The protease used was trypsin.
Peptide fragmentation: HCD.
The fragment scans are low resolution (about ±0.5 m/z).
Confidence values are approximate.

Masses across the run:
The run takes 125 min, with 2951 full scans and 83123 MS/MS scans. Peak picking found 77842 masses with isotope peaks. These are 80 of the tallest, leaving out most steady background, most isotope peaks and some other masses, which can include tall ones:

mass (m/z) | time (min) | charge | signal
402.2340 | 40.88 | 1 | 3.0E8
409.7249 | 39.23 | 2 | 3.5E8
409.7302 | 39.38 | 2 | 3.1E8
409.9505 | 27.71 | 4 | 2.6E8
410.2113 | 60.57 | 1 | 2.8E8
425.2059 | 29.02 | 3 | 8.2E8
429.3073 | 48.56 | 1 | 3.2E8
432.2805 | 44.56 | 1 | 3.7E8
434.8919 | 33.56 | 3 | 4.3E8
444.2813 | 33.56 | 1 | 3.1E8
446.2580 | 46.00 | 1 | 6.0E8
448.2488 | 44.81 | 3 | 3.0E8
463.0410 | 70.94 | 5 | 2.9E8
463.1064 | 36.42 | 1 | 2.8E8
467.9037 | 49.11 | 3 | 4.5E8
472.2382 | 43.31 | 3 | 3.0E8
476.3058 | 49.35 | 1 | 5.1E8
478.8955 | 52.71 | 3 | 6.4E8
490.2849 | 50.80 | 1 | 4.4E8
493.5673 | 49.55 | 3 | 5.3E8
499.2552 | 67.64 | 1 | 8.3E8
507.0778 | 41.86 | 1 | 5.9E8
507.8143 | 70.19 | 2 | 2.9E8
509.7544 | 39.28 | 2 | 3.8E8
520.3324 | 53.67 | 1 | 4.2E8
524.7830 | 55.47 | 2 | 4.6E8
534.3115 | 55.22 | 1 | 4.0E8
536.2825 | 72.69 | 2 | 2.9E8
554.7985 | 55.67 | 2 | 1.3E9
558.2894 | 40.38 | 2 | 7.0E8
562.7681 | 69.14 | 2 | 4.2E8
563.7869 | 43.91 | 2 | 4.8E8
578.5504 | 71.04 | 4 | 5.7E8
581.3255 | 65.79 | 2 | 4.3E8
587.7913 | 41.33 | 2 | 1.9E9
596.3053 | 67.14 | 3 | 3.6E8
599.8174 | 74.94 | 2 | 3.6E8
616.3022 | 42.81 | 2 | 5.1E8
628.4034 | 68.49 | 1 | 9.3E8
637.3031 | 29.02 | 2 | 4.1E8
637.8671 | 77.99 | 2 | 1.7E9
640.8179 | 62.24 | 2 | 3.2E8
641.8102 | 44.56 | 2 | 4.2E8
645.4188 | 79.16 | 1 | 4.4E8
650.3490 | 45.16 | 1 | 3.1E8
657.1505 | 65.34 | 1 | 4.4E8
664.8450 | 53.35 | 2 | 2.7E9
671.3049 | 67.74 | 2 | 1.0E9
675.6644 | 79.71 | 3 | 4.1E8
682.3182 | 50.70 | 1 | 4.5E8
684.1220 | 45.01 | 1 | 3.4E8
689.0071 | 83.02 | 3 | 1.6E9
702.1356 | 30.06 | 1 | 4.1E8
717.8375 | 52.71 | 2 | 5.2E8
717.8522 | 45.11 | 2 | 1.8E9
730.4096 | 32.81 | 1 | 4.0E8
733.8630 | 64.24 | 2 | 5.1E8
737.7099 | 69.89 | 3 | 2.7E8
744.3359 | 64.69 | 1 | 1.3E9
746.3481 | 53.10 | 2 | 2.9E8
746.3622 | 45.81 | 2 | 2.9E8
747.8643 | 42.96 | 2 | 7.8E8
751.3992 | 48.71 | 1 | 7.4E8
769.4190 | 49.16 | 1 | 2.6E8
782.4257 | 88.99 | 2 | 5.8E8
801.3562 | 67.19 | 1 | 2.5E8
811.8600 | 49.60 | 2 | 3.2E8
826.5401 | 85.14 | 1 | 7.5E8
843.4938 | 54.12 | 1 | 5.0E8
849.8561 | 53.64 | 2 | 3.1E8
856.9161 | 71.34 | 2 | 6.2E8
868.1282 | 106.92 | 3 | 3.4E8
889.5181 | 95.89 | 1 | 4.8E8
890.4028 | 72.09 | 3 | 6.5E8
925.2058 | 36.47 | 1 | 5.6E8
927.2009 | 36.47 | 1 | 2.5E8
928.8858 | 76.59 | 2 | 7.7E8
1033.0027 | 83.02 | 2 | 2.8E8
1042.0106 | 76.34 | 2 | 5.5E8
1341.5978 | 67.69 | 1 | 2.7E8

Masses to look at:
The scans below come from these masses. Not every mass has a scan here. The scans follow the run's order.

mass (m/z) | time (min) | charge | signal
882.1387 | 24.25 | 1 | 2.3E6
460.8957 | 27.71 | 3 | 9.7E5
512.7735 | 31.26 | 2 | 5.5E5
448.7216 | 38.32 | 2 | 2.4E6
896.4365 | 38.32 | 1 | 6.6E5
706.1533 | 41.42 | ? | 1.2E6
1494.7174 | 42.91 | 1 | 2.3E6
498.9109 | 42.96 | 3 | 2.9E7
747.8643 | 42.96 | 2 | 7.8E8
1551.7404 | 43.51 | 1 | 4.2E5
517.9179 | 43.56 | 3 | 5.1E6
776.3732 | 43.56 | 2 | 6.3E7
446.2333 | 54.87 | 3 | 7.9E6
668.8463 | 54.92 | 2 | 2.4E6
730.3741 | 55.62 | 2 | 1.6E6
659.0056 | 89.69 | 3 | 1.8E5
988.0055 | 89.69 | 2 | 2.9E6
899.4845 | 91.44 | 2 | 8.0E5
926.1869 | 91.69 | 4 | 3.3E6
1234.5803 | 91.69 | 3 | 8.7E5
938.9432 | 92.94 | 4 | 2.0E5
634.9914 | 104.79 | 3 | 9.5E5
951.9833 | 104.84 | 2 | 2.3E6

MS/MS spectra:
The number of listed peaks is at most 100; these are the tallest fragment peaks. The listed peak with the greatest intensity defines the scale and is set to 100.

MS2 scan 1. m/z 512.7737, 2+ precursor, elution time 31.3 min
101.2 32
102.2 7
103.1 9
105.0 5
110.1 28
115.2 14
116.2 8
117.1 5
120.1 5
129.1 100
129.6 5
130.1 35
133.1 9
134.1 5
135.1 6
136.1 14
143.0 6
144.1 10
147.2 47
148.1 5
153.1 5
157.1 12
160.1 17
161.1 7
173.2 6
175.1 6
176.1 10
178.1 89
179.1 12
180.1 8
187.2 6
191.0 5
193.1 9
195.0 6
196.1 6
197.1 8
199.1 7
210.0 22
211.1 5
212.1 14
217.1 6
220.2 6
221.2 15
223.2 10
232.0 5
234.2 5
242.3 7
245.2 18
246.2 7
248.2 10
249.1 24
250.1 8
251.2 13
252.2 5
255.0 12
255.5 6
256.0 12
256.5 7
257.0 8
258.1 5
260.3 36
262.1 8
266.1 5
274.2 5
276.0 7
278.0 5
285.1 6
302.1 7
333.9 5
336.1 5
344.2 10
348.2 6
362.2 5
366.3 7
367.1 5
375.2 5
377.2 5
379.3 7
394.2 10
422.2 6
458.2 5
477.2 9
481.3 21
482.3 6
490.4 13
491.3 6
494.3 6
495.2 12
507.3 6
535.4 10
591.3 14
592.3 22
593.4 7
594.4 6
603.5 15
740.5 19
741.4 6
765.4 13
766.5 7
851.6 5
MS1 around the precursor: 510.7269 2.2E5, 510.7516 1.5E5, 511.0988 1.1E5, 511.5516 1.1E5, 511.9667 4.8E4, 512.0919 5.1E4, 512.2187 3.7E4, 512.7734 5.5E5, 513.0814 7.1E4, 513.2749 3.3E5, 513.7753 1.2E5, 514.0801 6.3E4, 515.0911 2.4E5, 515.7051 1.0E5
Proposed sequence: GVQHLDDLK
Estimated confidence: 99%
Ion assignments: 129.1 (a2) | 147.2 (y1) | 260.3 (y2) | 110.1 (Imm-H) | 740.5 (y6) | 603.5 (y5) | 490.4 (y4) | 765.4 (b7) | 157.1 (b2) | 535.4 (b5) | 242.3 (y2-H2O) | 766.5 (b7 13C) | 741.4 (y6 13C) | 422.2 (b4) | 491.3 (y4 13C) | 375.2 (y3)

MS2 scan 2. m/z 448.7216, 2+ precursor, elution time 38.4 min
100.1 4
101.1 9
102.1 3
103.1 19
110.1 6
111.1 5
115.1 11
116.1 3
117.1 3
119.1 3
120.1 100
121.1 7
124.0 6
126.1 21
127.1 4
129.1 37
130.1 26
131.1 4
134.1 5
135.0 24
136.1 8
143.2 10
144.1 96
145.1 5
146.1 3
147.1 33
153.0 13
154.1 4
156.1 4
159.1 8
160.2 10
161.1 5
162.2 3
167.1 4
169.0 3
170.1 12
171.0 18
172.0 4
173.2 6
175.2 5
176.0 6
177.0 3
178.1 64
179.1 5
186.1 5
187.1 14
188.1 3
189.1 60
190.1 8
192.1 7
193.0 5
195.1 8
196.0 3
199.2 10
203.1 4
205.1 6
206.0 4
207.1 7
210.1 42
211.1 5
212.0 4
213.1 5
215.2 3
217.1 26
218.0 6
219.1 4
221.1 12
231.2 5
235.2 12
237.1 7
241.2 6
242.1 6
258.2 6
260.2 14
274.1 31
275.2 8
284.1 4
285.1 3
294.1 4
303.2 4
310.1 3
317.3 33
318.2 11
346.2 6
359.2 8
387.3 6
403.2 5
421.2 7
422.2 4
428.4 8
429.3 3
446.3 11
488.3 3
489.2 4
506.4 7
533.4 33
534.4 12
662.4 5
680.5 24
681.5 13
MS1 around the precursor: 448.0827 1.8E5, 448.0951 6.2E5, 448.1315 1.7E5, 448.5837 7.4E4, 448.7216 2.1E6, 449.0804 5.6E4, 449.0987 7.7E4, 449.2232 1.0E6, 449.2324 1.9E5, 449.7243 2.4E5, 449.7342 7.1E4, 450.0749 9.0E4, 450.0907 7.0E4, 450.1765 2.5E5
Proposed sequence: DTFSEGLK
Estimated confidence: 99%
Ion assignments: 120.1 (Imm-F) | 189.1 (a2) | 129.1 (y1-H2O) | 317.3 (y3) | 147.1 (y1) | 533.4 (y5) | 217.1 (b2) | 680.5 (y6) | 260.2 (y2) | 681.5 (y6 13C) | 534.4 (y5 13C) | 446.3 (y4) | 199.2 (b2-H2O) | 346.2 (b3-H2O) | 662.4 (y6-H2O)

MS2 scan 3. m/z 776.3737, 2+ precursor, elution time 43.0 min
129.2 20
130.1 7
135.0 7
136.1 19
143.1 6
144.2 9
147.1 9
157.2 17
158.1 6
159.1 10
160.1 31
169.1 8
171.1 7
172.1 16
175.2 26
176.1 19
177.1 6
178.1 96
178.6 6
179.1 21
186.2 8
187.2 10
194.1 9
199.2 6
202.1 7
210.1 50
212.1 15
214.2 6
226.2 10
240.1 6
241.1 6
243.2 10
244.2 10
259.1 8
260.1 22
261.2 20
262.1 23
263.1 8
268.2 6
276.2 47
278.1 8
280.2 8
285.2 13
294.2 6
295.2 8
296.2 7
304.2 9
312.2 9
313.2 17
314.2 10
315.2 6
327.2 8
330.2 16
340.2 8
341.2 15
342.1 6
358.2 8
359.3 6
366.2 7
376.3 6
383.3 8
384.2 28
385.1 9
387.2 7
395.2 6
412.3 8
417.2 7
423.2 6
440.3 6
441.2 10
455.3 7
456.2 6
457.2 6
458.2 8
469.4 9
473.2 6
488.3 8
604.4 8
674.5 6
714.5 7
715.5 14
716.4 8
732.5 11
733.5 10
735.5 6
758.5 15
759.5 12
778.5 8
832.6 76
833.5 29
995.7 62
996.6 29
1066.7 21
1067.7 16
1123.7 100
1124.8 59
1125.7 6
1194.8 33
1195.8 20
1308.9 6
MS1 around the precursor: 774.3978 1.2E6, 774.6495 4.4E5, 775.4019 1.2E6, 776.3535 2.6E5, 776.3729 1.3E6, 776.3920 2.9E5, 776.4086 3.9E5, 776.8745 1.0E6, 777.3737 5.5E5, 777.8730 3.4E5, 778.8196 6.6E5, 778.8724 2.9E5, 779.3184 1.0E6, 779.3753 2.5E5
Proposed sequence: VGSNAGAYGTE(+57.02)ALER
Estimated confidence: 90%
Ion assignments: 1123.7 (y10) | 832.6 (y7) | 995.7 (y8) | 1124.8 (y10 13C) | 1194.8 (y11) | 996.6 (y8 13C) | 833.5 (y7 13C) | 175.2 (y1) | 1066.7 (y9) | 1195.8 (y11 13C) | 129.2 (a2) | 136.1 (Imm-Y) | 157.2 (b2) | 330.2 (a4) | 1067.7 (y9 13C) | 758.5 (y6-NH3) | 341.2 (b4-NH3) | 226.2 (b3-H2O) | 304.2 (y2) | 469.4 (b6-NH3) | 340.2 (b4-H2O) | 488.3 (y4) | 412.3 (b5-NH3) | 358.2 (b4) | 1308.9 (y12) | 674.5 (y5)

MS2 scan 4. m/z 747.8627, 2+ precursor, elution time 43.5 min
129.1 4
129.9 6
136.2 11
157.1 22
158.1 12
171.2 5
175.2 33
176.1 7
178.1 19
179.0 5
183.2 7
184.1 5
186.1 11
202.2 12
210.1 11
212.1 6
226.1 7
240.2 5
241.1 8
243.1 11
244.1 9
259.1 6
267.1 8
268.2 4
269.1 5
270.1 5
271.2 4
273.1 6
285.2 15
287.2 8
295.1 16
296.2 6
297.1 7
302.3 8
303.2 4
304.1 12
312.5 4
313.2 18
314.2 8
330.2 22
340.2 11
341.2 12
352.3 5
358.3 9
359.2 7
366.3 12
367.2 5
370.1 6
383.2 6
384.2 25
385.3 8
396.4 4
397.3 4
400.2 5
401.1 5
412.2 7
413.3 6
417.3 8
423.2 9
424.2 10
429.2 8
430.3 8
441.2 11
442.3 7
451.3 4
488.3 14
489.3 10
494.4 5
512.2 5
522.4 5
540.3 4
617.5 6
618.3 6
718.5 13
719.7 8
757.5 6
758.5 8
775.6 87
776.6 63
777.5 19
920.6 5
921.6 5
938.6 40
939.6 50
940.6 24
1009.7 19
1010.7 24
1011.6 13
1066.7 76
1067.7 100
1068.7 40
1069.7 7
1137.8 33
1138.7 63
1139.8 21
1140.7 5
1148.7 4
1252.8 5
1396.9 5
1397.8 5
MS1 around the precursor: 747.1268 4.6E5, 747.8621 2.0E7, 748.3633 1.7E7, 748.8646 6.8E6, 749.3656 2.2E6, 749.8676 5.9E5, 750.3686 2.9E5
Compared with scan 3, this peptide measures about 57.02 Da lighter. Recurring here: that scan's b2, b4, y1, y2 and y4. Moved by the same mass: that scan's y5 to 617.5, y7 to 775.6, y8 to 938.6, y9 to 1009.7, y10 to 1066.7.
Proposed sequence: VGSNAGAYGTEALER
Estimated confidence: 99%
Ion assignments: 775.6 (y7) | 1066.7 (y10) | 938.6 (y8) | 175.2 (y1) | 1137.8 (y11) | 157.1 (b2) | 1009.7 (y9) | 488.3 (y4) | 718.5 (y6) | 304.1 (y2) | 341.2 (b4-NH3) | 136.2 (Imm-Y) | 340.2 (b4-H2O) | 358.3 (b4) | 758.5 (y7-NH3) | 417.3 (y3) | 429.2 (b5) | 226.1 (b3-H2O) | 412.2 (b5-NH3) | 757.5 (y7-H2O) | 617.5 (y5) | 920.6 (y8-H2O)

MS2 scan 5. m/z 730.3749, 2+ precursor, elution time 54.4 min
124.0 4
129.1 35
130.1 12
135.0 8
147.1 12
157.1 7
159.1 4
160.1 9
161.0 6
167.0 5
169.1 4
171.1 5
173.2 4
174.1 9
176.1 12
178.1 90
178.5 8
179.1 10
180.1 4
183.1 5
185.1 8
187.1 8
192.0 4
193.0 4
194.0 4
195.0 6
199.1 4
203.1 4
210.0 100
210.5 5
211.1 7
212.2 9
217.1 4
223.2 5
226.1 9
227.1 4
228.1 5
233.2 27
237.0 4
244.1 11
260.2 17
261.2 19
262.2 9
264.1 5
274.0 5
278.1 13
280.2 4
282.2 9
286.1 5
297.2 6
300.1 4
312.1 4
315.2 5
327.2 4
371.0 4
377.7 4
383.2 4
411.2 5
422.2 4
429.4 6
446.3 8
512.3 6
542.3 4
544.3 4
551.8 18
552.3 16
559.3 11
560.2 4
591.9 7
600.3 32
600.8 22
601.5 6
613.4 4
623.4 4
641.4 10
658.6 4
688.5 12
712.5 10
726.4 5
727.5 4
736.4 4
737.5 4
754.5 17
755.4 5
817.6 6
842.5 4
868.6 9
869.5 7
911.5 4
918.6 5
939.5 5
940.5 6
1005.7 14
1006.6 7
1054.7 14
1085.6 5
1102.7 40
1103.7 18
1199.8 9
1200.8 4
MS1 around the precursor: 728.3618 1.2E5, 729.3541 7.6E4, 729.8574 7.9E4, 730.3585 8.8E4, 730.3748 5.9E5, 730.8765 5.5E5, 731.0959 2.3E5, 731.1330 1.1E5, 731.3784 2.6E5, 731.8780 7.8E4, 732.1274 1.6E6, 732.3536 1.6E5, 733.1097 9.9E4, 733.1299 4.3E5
Proposed sequence: LFPPSTEELNANK
Estimated confidence: 99%
Ion assignments: 1102.7 (y10) | 129.1 (y1-H2O) | 600.3 (y11^2) | 233.2 (a2) | 261.2 (y2 or b2) | 1103.7 (y10 13C) | 551.8 (y10^2) | 754.5 (b7-H2O) | 1005.7 (y9) | 688.5 (y6) | 147.1 (y1) | 559.3 (y5) | 244.1 (y2-NH3 or b2-NH3) | 1199.8 (y11 or b11) | 446.3 (y4) | 1006.6 (y9 13C) | 817.6 (y7) | 755.4 (b7-H2O 13C) | 918.6 (y8) | 1085.6 (y10-NH3) | 560.2 (y5 13C)

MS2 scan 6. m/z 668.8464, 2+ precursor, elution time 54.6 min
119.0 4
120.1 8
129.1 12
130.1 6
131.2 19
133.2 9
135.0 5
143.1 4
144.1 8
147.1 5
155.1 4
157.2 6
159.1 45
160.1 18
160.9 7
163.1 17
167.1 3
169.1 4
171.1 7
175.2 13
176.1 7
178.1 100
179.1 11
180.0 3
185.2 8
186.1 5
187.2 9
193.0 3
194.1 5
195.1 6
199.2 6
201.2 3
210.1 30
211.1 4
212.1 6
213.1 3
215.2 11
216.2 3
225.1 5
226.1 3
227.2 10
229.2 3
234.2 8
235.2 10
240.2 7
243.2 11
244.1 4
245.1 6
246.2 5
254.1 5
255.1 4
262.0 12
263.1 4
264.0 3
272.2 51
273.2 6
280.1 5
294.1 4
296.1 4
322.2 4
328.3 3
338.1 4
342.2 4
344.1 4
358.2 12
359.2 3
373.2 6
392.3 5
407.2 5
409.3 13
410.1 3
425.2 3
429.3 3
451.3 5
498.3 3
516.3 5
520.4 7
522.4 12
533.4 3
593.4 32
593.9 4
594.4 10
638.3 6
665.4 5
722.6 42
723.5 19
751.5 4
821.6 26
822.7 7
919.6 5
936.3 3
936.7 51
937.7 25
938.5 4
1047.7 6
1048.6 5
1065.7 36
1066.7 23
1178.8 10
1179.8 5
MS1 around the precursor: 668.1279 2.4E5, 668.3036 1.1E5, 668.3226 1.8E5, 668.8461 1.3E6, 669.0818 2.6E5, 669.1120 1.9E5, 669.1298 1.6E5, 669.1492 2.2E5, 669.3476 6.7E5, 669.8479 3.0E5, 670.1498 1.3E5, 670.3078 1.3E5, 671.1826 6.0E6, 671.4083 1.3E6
Proposed sequence: SALEDVEALHPR
Estimated confidence: 99%
Ion assignments: 272.2 (y2 or b3) | 936.7 (y8) | 159.1 (b2) | 722.6 (y6) | 1065.7 (y9) | 593.4 (y5) | 821.6 (y7) | 937.7 (y8 13C) | 1066.7 (y9 13C) | 723.5 (y6 13C) | 131.2 (a2) | 409.3 (y3) | 175.2 (y1) | 522.4 (y4) | 1178.8 (y10) | 822.7 (y7 13C) | 157.2 (y1-H2O) | 1179.8 (y10 13C) | 392.3 (y3-NH3) | 919.6 (y8-NH3) | 516.3 (b5) | 410.1 (y3 13C) | 498.3 (b5-H2O)

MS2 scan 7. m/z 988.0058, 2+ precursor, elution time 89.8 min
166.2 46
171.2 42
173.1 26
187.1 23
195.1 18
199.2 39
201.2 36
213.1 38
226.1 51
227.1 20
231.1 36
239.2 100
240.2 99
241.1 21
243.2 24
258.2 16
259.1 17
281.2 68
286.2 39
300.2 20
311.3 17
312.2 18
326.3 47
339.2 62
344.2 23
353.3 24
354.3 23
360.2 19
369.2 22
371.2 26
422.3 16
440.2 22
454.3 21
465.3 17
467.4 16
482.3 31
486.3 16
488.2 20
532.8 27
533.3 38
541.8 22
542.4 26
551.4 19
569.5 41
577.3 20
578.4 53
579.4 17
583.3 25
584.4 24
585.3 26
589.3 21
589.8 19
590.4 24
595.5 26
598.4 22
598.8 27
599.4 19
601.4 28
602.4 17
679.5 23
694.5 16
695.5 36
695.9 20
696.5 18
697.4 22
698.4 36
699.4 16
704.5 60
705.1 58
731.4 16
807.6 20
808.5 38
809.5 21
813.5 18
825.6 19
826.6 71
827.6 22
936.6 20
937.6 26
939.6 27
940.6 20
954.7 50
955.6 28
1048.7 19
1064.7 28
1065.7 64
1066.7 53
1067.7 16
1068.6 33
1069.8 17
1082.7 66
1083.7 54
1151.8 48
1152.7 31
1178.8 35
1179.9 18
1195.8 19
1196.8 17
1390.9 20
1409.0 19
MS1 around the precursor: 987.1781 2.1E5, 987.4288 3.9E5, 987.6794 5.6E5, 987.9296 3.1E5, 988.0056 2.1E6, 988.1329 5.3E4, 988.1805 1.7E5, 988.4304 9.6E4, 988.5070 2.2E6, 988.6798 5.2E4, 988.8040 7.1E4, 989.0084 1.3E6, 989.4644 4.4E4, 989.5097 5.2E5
Proposed sequence: QKPQITEEQLETVVADF
Estimated confidence: 99%
Ion assignments: 239.2 (b2-H2O) | 281.2 (y2) | 1082.7 (b9) | 1083.7 (b9 13C) | 578.4 (b5-NH3) | 954.7 (b8) | 326.3 (a3) | 166.2 (y1) | 808.5 (b7-NH3) | 482.3 (b4) | 1064.7 (b9-H2O) | 955.6 (b8 13C) | 595.5 (b5) | 937.6 (b8-NH3) | 679.5 (b6-NH3) | 809.5 (b7-NH3 13C) | 454.3 (a4) | 936.6 (b8-H2O) | 577.3 (b5-H2O) | 807.6 (b7-H2O) | 1195.8 (b10) | 825.6 (b7) | 465.3 (b4-NH3) | 579.4 (b5-NH3 13C) | 1196.8 (b10 13C)

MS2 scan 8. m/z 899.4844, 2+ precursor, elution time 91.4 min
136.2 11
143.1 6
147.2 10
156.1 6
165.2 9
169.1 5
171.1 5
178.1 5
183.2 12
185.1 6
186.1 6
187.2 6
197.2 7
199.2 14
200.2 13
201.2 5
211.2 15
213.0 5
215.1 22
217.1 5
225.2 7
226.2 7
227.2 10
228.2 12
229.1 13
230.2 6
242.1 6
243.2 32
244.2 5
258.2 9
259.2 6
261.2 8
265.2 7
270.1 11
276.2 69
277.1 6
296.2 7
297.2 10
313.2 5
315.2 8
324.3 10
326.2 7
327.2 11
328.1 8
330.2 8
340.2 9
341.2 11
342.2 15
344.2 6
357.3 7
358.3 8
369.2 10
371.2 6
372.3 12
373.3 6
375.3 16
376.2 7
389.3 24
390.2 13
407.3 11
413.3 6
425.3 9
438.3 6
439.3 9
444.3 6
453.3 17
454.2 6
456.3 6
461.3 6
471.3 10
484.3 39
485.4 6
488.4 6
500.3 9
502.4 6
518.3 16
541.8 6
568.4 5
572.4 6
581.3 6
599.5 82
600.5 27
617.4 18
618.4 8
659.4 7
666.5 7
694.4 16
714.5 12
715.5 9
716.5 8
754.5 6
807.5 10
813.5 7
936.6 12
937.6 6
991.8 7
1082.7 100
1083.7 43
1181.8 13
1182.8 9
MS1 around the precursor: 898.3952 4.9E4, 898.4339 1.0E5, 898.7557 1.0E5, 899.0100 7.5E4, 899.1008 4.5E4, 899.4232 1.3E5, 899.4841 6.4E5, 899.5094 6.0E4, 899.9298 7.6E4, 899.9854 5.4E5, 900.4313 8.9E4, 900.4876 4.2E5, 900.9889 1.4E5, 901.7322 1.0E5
Proposed sequence: ELFQVVPGDVDPLLEK
Estimated confidence: 99%
Ion assignments: 1082.7 (y10) | 599.5 (y5) | 276.2 (y2) | 1083.7 (y10 13C) | 484.3 (y9-H2O^2 or y4-H2O) | 243.2 (b2) | 389.3 (y3) | 215.1 (a2) | 617.4 (b5) | 518.3 (b4) | 1181.8 (y11) | 714.5 (y6) | 372.3 (b3-H2O or y3-NH3) | 147.2 (y1) | 500.3 (b4-H2O) | 1182.8 (y11 13C) | 258.2 (y2-H2O) | 618.4 (b5 13C) | 225.2 (b2-H2O) | 502.4 (y4)

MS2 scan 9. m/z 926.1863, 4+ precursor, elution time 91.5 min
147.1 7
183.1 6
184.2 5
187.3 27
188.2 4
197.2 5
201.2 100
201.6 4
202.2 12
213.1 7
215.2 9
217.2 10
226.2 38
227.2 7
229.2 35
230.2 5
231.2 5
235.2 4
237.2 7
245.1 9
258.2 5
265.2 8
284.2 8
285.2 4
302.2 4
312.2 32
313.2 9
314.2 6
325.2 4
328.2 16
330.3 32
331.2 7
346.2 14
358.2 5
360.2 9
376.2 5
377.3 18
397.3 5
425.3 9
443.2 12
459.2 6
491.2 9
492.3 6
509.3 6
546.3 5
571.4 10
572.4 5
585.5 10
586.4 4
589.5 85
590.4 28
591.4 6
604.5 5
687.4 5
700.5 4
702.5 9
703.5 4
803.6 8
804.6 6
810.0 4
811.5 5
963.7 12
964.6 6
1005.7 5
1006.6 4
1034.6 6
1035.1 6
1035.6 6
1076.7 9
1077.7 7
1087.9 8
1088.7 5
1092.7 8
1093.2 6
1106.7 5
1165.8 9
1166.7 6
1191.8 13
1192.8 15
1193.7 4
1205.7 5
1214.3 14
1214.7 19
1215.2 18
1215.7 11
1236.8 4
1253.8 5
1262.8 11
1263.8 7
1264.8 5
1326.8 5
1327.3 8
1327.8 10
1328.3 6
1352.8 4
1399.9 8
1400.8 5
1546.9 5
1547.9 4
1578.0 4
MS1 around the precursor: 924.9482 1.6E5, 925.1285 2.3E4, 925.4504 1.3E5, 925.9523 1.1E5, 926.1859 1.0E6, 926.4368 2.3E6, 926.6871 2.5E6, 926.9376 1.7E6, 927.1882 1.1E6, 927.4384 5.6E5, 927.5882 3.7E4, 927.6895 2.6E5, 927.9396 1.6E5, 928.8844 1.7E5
Proposed sequence: DLTLDETYVPKPFDGESFTFHADIC(+57.02)TLPDTEK
Estimated confidence: 99%
Ion assignments: 201.2 (a2) | 589.5 (y5) | 229.2 (b2) | 312.2 (b3-H2O) | 330.3 (b3) | 590.4 (y5 13C) | 377.3 (y3) | 1214.3 (y21^2) | 1191.8 (y10) | 443.2 (b4) | 963.7 (y8) | 1262.8 (y11) | 571.4 (y5-H2O) | 1076.7 (y9) | 360.2 (y3-NH3) | 1165.8 (y20^2) | 702.5 (y6) | 425.3 (b4-H2O) | 803.6 (y7) | 1399.9 (y12) | 1263.8 (y11 13C) | 1077.7 (y9 13C) | 147.1 (y1) | 964.6 (y8 13C) | 1034.6 (y18^2) | 1326.8 (y23^2) | 687.4 (b6) | 1400.8 (y12 13C) | 1546.9 (y13) | 258.2 (y2-H2O) | 703.5 (y6 13C) | 1547.9 (y13 13C) | 700.5 (y12^2)

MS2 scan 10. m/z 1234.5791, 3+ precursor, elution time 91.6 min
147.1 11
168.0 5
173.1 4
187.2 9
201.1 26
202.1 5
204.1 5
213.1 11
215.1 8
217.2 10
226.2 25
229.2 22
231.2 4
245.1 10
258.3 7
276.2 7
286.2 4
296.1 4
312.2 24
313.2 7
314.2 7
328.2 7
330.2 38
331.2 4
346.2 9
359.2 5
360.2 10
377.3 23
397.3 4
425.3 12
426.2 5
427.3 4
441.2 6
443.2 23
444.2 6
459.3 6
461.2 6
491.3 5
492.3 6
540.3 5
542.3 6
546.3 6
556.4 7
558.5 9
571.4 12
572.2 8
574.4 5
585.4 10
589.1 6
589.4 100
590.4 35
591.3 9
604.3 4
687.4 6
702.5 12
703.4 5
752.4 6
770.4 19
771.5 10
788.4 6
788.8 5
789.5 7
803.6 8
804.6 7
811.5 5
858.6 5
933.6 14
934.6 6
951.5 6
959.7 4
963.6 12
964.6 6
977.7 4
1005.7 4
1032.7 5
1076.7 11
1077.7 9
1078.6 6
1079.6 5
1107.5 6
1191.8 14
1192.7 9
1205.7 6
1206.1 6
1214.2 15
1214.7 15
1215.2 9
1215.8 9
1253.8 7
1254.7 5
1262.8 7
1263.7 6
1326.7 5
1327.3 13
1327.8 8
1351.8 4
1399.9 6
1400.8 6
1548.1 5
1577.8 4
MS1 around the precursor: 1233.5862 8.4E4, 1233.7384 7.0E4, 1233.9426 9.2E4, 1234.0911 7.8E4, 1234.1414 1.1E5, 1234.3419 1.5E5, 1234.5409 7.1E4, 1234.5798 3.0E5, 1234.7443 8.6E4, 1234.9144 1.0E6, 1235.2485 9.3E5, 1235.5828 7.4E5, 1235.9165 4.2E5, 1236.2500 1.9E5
The same neutral mass as scan 9, at another charge and at about the same time. Recurring here: that scan's y7, y8, y9, y10, y11, y12, y21^2 and y23^2.
Proposed sequence: DLTLDETYVPKPFDGESFTFHADIC(+57.02)TLPDTEK
Estimated confidence: 99%
Ion assignments: 589.4 (y5) | 330.2 (b3) | 590.4 (y5 13C) | 201.1 (a2) | 312.2 (b3-H2O) | 377.3 (y3) | 443.2 (b4) | 229.2 (b2) | 770.4 (b7-H2O) | 1214.2 (y21^2) | 1191.8 (y10) | 933.6 (b8-H2O) | 425.3 (b4-H2O) | 571.4 (y5-H2O) | 963.6 (y8) | 702.5 (y6) | 147.1 (y1) | 1076.7 (y9) | 360.2 (y3-NH3) | 771.5 (b7-H2O 13C) | 1077.7 (y9 13C) | 1192.7 (y10 13C) | 558.5 (b5) | 803.6 (y7) | 258.3 (y2-H2O) | 1262.8 (y11) | 276.2 (y2) | 788.4 (b7) | 934.6 (b8-H2O 13C) | 1400.8 (y12 13C) | 1263.7 (y11 13C) | 687.4 (b6) | 444.2 (b4 13C) | 1399.9 (y12) | 492.3 (y4) | 951.5 (b8) | 964.6 (y8 13C) | 703.4 (y6 13C) | 1326.7 (y23^2) | 540.3 (b5-H2O) | 426.2 (b4-H2O 13C)

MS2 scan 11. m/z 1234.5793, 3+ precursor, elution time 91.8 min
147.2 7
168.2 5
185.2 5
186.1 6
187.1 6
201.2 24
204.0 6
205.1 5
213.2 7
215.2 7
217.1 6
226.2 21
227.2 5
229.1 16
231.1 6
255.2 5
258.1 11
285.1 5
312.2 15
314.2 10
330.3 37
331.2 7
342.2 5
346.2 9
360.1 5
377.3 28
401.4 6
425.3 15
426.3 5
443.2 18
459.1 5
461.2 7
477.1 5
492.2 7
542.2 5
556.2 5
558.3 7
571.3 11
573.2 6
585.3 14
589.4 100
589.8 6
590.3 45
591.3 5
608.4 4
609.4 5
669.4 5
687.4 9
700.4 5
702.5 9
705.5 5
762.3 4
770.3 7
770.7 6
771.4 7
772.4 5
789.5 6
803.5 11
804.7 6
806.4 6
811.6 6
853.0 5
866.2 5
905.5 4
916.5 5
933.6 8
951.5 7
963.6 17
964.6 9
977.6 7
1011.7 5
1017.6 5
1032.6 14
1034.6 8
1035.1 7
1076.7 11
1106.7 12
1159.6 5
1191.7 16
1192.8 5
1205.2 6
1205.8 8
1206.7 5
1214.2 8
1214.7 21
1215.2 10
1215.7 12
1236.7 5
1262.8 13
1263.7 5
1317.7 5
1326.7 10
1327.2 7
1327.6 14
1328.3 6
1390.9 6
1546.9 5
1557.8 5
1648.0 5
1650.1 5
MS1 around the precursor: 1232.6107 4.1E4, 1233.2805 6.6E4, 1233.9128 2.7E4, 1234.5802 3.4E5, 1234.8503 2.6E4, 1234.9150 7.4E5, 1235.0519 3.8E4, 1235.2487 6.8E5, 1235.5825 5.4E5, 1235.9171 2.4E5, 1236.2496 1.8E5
The same neutral mass as scan 9, at another charge and at about the same time. Recurring here: that scan's y9, y10, y11, y12^2, y13, y18^2, y21^2 and y23^2.
Proposed sequence: DLTLDETYVPKPFDGESFTFHADIC(+57.02)TLPDTEK
Estimated confidence: 99%
Ion assignments: 589.4 (y5) | 330.3 (b3) | 377.3 (y3) | 201.2 (a2) | 443.2 (b4) | 963.6 (y8) | 1191.7 (y10) | 229.1 (b2) | 425.3 (b4-H2O) | 312.2 (b3-H2O) | 1032.6 (b9-H2O or b27-H2O^3) | 1262.8 (y11) | 1076.7 (y9) | 803.5 (y7) | 258.1 (y2-H2O) | 571.3 (y5-H2O) | 1326.7 (y23^2) | 964.6 (y8 13C) | 702.5 (y6) | 687.4 (b6) | 1034.6 (y18^2) | 1214.2 (y21^2) | 951.5 (b8) | 558.3 (b5) | 147.2 (y1) | 492.2 (y4) | 804.7 (y7 13C) | 669.4 (b6-H2O) | 1192.8 (y10 13C) | 700.4 (y12^2) | 1546.9 (y13) | 426.3 (b4-H2O 13C) | 1263.7 (y11 13C)

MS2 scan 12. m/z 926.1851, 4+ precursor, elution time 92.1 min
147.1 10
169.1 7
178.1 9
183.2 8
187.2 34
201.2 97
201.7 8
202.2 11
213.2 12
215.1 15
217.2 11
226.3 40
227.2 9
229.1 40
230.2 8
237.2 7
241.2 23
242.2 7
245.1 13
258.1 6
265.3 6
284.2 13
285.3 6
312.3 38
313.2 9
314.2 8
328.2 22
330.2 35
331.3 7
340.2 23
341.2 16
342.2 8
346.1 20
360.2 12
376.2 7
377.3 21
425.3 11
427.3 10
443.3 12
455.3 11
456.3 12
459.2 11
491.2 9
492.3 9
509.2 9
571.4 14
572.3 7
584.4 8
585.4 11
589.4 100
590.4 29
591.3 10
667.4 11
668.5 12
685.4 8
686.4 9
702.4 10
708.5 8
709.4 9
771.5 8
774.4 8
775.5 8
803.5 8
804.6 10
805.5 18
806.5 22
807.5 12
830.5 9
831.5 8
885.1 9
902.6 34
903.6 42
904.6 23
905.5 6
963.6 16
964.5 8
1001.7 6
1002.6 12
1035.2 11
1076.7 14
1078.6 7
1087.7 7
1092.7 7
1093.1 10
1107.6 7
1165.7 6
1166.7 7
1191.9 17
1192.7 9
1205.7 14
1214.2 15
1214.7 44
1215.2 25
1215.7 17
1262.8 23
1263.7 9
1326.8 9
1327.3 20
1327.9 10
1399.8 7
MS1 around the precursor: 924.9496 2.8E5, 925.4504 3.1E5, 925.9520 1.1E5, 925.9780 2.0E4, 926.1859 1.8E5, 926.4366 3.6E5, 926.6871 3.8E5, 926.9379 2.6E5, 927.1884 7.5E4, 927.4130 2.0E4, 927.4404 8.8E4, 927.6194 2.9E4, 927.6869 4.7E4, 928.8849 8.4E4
Same neutral mass as scan 10, at another charge and at about the same time. The peaks in common include that scan's y7, y8, y9, y10, y11, y12, y21^2 and y23^2.
Proposed sequence: DLTLDETYVPKPFDGESFTFHADIC(+57.02)TLPDTEK
Estimated confidence: 99%
Ion assignments: 589.4 (y5) | 201.2 (a2) | 229.1 (b2) | 312.3 (b3-H2O) | 330.2 (b3) | 590.4 (y5 13C) | 1262.8 (y11) | 377.3 (y3) | 1191.9 (y10) | 963.6 (y8) | 1214.2 (y21^2) | 571.4 (y5-H2O) | 1076.7 (y9) | 443.3 (b4) | 360.2 (y3-NH3) | 425.3 (b4-H2O) | 147.1 (y1) | 702.4 (y6) | 1192.7 (y10 13C) | 1326.8 (y23^2) | 885.1 (y23^3) | 1263.7 (y11 13C) | 803.5 (y7) | 685.4 (y6-NH3) | 964.5 (y8 13C) | 1078.6 (b19^2) | 1399.8 (y12) | 1165.7 (y20^2) | 258.1 (y2-H2O)

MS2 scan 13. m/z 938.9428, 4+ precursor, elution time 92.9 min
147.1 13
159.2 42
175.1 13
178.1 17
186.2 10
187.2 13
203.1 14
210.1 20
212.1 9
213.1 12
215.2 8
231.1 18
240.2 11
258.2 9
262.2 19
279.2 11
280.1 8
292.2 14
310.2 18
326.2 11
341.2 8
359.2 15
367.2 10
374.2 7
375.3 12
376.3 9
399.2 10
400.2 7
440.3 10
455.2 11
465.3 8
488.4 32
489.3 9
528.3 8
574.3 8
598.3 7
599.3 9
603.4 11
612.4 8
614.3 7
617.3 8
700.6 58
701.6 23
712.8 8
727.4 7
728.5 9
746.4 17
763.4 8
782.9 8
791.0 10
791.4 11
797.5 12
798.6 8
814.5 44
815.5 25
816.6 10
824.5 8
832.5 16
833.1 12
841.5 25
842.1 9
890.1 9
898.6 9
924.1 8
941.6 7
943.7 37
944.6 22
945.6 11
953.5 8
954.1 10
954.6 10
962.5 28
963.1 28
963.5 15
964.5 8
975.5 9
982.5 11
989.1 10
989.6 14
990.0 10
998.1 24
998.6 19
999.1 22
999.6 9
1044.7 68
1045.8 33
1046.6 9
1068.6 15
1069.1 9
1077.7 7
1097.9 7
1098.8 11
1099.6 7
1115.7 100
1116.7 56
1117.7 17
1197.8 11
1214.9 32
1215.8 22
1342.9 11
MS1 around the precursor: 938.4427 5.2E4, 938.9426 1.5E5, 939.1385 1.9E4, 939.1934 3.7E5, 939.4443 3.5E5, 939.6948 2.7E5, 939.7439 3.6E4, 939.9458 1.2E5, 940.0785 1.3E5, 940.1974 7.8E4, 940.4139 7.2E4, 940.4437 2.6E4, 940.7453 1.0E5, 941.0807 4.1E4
Proposed sequence: ATGHSYEKYNNWETIEAWTEQVATENPDLISR
Estimated confidence: 99%
Ion assignments: 1115.7 (y10) | 1044.7 (y9) | 700.6 (y6) | 1116.7 (y10 13C) | 814.5 (y7) | 159.2 (Imm-W) | 943.7 (y8) | 1045.8 (y9 13C) | 1214.9 (y11) | 488.4 (y4) | 962.5 (b16^2) | 815.5 (y7 13C) | 998.1 (b17^2) | 701.6 (y6 13C) | 944.6 (y8 13C) | 1215.8 (y11 13C) | 262.2 (y2) | 746.4 (b7) | 797.5 (y7-NH3) | 375.3 (y3) | 603.4 (y5) | 1197.8 (y11-NH3 or b20-NH3^2) | 1342.9 (y12) | 367.2 (b4) | 791.0 (b13^2) | 989.1 (b17-H2O^2) | 489.3 (y4 13C) | 953.5 (b16-H2O^2) | 617.3 (b6) | 798.6 (y7-NH3 13C)

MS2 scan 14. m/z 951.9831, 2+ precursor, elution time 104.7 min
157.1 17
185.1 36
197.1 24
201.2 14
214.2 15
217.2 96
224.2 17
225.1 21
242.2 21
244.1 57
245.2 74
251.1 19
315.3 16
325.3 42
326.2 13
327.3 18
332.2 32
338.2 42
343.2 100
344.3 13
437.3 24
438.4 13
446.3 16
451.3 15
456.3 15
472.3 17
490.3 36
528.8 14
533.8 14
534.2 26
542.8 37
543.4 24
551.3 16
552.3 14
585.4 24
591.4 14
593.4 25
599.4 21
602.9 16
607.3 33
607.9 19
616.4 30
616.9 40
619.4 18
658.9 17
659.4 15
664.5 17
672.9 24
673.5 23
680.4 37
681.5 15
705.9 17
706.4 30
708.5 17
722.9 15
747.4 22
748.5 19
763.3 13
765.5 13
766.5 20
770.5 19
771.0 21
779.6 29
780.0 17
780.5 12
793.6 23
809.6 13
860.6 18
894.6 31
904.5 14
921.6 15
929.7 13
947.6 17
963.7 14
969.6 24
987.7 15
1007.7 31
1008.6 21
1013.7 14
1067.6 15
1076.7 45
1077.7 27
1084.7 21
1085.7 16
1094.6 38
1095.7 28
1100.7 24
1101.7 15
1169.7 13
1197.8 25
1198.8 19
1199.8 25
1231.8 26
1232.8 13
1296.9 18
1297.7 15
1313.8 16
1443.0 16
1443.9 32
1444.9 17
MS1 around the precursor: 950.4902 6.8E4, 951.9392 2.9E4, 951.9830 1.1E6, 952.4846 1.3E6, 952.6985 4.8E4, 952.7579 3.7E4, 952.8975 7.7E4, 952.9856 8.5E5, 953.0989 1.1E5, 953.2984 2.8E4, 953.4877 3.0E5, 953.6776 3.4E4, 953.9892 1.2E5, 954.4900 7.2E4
Proposed sequence: FPSGTFEQISHLVNEVV
Estimated confidence: 99%
Ion assignments: 217.2 (y2 or a2) | 245.2 (b2) | 1076.7 (b10-H2O) | 1094.6 (b10) | 490.3 (b5) | 1443.9 (b13) | 332.2 (b3) | 1007.7 (b9) | 894.6 (b8) | 1095.7 (b10 13C) | 1077.7 (b10-H2O 13C) | 1231.8 (b11) | 1008.6 (b9 13C) | 766.5 (b7) | 619.4 (b6-H2O) | 1444.9 (b13 13C) | 472.3 (b5-H2O) | 1232.8 (b11 13C) | 809.6 (y7)

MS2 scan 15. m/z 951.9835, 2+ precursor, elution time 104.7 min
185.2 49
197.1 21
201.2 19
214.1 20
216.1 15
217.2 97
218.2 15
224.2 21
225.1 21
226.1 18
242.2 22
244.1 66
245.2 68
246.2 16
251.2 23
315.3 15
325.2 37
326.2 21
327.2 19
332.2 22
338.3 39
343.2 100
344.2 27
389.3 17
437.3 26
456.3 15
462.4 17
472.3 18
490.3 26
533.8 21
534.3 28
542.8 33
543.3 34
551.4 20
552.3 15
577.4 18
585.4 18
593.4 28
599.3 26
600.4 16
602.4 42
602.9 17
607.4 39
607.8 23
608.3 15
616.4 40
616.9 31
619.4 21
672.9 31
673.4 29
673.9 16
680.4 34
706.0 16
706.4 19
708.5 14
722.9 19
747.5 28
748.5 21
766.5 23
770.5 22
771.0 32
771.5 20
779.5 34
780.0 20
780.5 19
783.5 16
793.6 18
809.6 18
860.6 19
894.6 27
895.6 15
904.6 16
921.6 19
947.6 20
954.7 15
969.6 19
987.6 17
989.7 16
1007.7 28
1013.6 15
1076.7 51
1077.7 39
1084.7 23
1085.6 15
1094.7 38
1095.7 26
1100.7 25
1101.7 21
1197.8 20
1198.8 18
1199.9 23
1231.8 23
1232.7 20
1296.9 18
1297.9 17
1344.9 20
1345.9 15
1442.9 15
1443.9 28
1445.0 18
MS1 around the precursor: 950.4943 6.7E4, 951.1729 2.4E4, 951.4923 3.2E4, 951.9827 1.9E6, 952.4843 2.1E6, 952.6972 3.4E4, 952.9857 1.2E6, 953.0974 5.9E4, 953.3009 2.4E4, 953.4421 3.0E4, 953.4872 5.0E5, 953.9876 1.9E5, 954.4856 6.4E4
The same precursor as scan 14 and at about the same time. Recurring here: scan 14's b5, b7, b8, b9, b10, b11, b13 and y7.
Proposed sequence: FPSGTFEQISHLVNEVV
Estimated confidence: 99%
Ion assignments: 217.2 (y2 or a2) | 245.2 (b2) | 1076.7 (b10-H2O) | 616.4 (b11^2) | 1077.7 (b10-H2O 13C) | 1094.7 (b10) | 779.5 (b14^2) | 672.9 (b12^2 or y6) | 1443.9 (b13) | 1007.7 (b9) | 894.6 (b8) | 490.3 (b5) | 1095.7 (b10 13C) | 766.5 (b7) | 1231.8 (b11) | 332.2 (b3) | 619.4 (b6-H2O) | 1232.7 (b11 13C) | 1344.9 (b12) | 809.6 (y7) | 1445.0 (b13 13C) | 472.3 (b5-H2O) | 462.4 (a5) | 389.3 (b4) | 989.7 (b9-H2O) | 895.6 (b8 13C) | 1345.9 (b12 13C)

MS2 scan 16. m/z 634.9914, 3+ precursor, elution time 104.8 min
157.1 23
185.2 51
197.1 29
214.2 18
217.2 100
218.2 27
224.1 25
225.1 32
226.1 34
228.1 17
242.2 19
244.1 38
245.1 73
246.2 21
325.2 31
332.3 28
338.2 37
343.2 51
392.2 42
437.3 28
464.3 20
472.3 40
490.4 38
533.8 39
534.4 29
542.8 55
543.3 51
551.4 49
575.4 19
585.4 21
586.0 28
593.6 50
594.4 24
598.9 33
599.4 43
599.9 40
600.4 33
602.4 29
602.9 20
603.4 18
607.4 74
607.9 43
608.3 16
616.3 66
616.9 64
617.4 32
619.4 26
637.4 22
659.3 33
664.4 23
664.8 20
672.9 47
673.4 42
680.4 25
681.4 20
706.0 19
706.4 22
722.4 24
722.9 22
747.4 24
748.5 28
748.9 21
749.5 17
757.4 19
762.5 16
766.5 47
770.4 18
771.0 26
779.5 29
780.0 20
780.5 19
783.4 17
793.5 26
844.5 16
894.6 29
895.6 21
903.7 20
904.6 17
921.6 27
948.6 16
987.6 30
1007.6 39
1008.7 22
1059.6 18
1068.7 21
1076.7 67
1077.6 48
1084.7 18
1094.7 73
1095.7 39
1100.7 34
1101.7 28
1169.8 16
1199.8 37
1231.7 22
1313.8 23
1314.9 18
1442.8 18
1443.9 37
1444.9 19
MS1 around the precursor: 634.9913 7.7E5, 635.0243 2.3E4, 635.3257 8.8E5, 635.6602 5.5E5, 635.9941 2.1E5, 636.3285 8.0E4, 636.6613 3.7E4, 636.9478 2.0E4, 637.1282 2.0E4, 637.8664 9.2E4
The same neutral mass as scan 15, in a different charge state and at about the same time. The peaks in common include scan 15's b7, b8, b9, b10, b11, b11^2, b13 and b14^2.
Proposed sequence: FPSGTFEQISHLVNEVV
Estimated confidence: 98%
Ion assignments: 217.2 (y2 or a2) | 245.1 (b2) | 1094.7 (b10) | 616.3 (b11^2) | 672.9 (b12^2) | 766.5 (b7) | 1095.7 (b10 13C) | 1007.6 (b9) | 490.4 (b5) | 1443.9 (b13) | 779.5 (b14^2) | 894.6 (b8) | 332.3 (b3) | 748.5 (b7-H2O) | 619.4 (b6-H2O) | 722.4 (b13^2) | 637.4 (b6) | 1008.7 (b9 13C) | 1231.7 (b11) | 895.6 (b8 13C) | 1444.9 (b13 13C)

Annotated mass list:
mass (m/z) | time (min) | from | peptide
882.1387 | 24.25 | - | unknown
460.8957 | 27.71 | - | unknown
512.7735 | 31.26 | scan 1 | GVQHLDDLK
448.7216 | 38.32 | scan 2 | DTFSEGLK
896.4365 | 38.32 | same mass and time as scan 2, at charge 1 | DTFSEGLK
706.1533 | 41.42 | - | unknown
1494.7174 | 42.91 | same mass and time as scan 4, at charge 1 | VGSNAGAYGTEALER
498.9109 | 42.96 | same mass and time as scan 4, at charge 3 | VGSNAGAYGTEALER
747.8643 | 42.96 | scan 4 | VGSNAGAYGTEALER
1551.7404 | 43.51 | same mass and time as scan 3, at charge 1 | VGSNAGAYGTE(+57.02)ALER
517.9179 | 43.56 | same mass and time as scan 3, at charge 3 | VGSNAGAYGTE(+57.02)ALER
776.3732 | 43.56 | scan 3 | VGSNAGAYGTE(+57.02)ALER
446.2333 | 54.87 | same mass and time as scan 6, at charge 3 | SALEDVEALHPR
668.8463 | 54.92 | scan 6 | SALEDVEALHPR
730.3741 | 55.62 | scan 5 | LFPPSTEELNANK
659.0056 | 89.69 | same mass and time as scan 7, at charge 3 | QKPQITEEQLETVVADF
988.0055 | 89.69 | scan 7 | QKPQITEEQLETVVADF
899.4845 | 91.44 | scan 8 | ELFQVVPGDVDPLLEK
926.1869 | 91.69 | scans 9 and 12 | DLTLDETYVPKPFDGESFTFHADIC(+57.02)TLPDTEK
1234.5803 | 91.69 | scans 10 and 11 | DLTLDETYVPKPFDGESFTFHADIC(+57.02)TLPDTEK
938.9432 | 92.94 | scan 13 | ATGHSYEKYNNWETIEAWTEQVATENPDLISR
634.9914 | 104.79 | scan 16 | FPSGTFEQISHLVNEVV
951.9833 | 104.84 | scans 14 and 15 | FPSGTFEQISHLVNEVV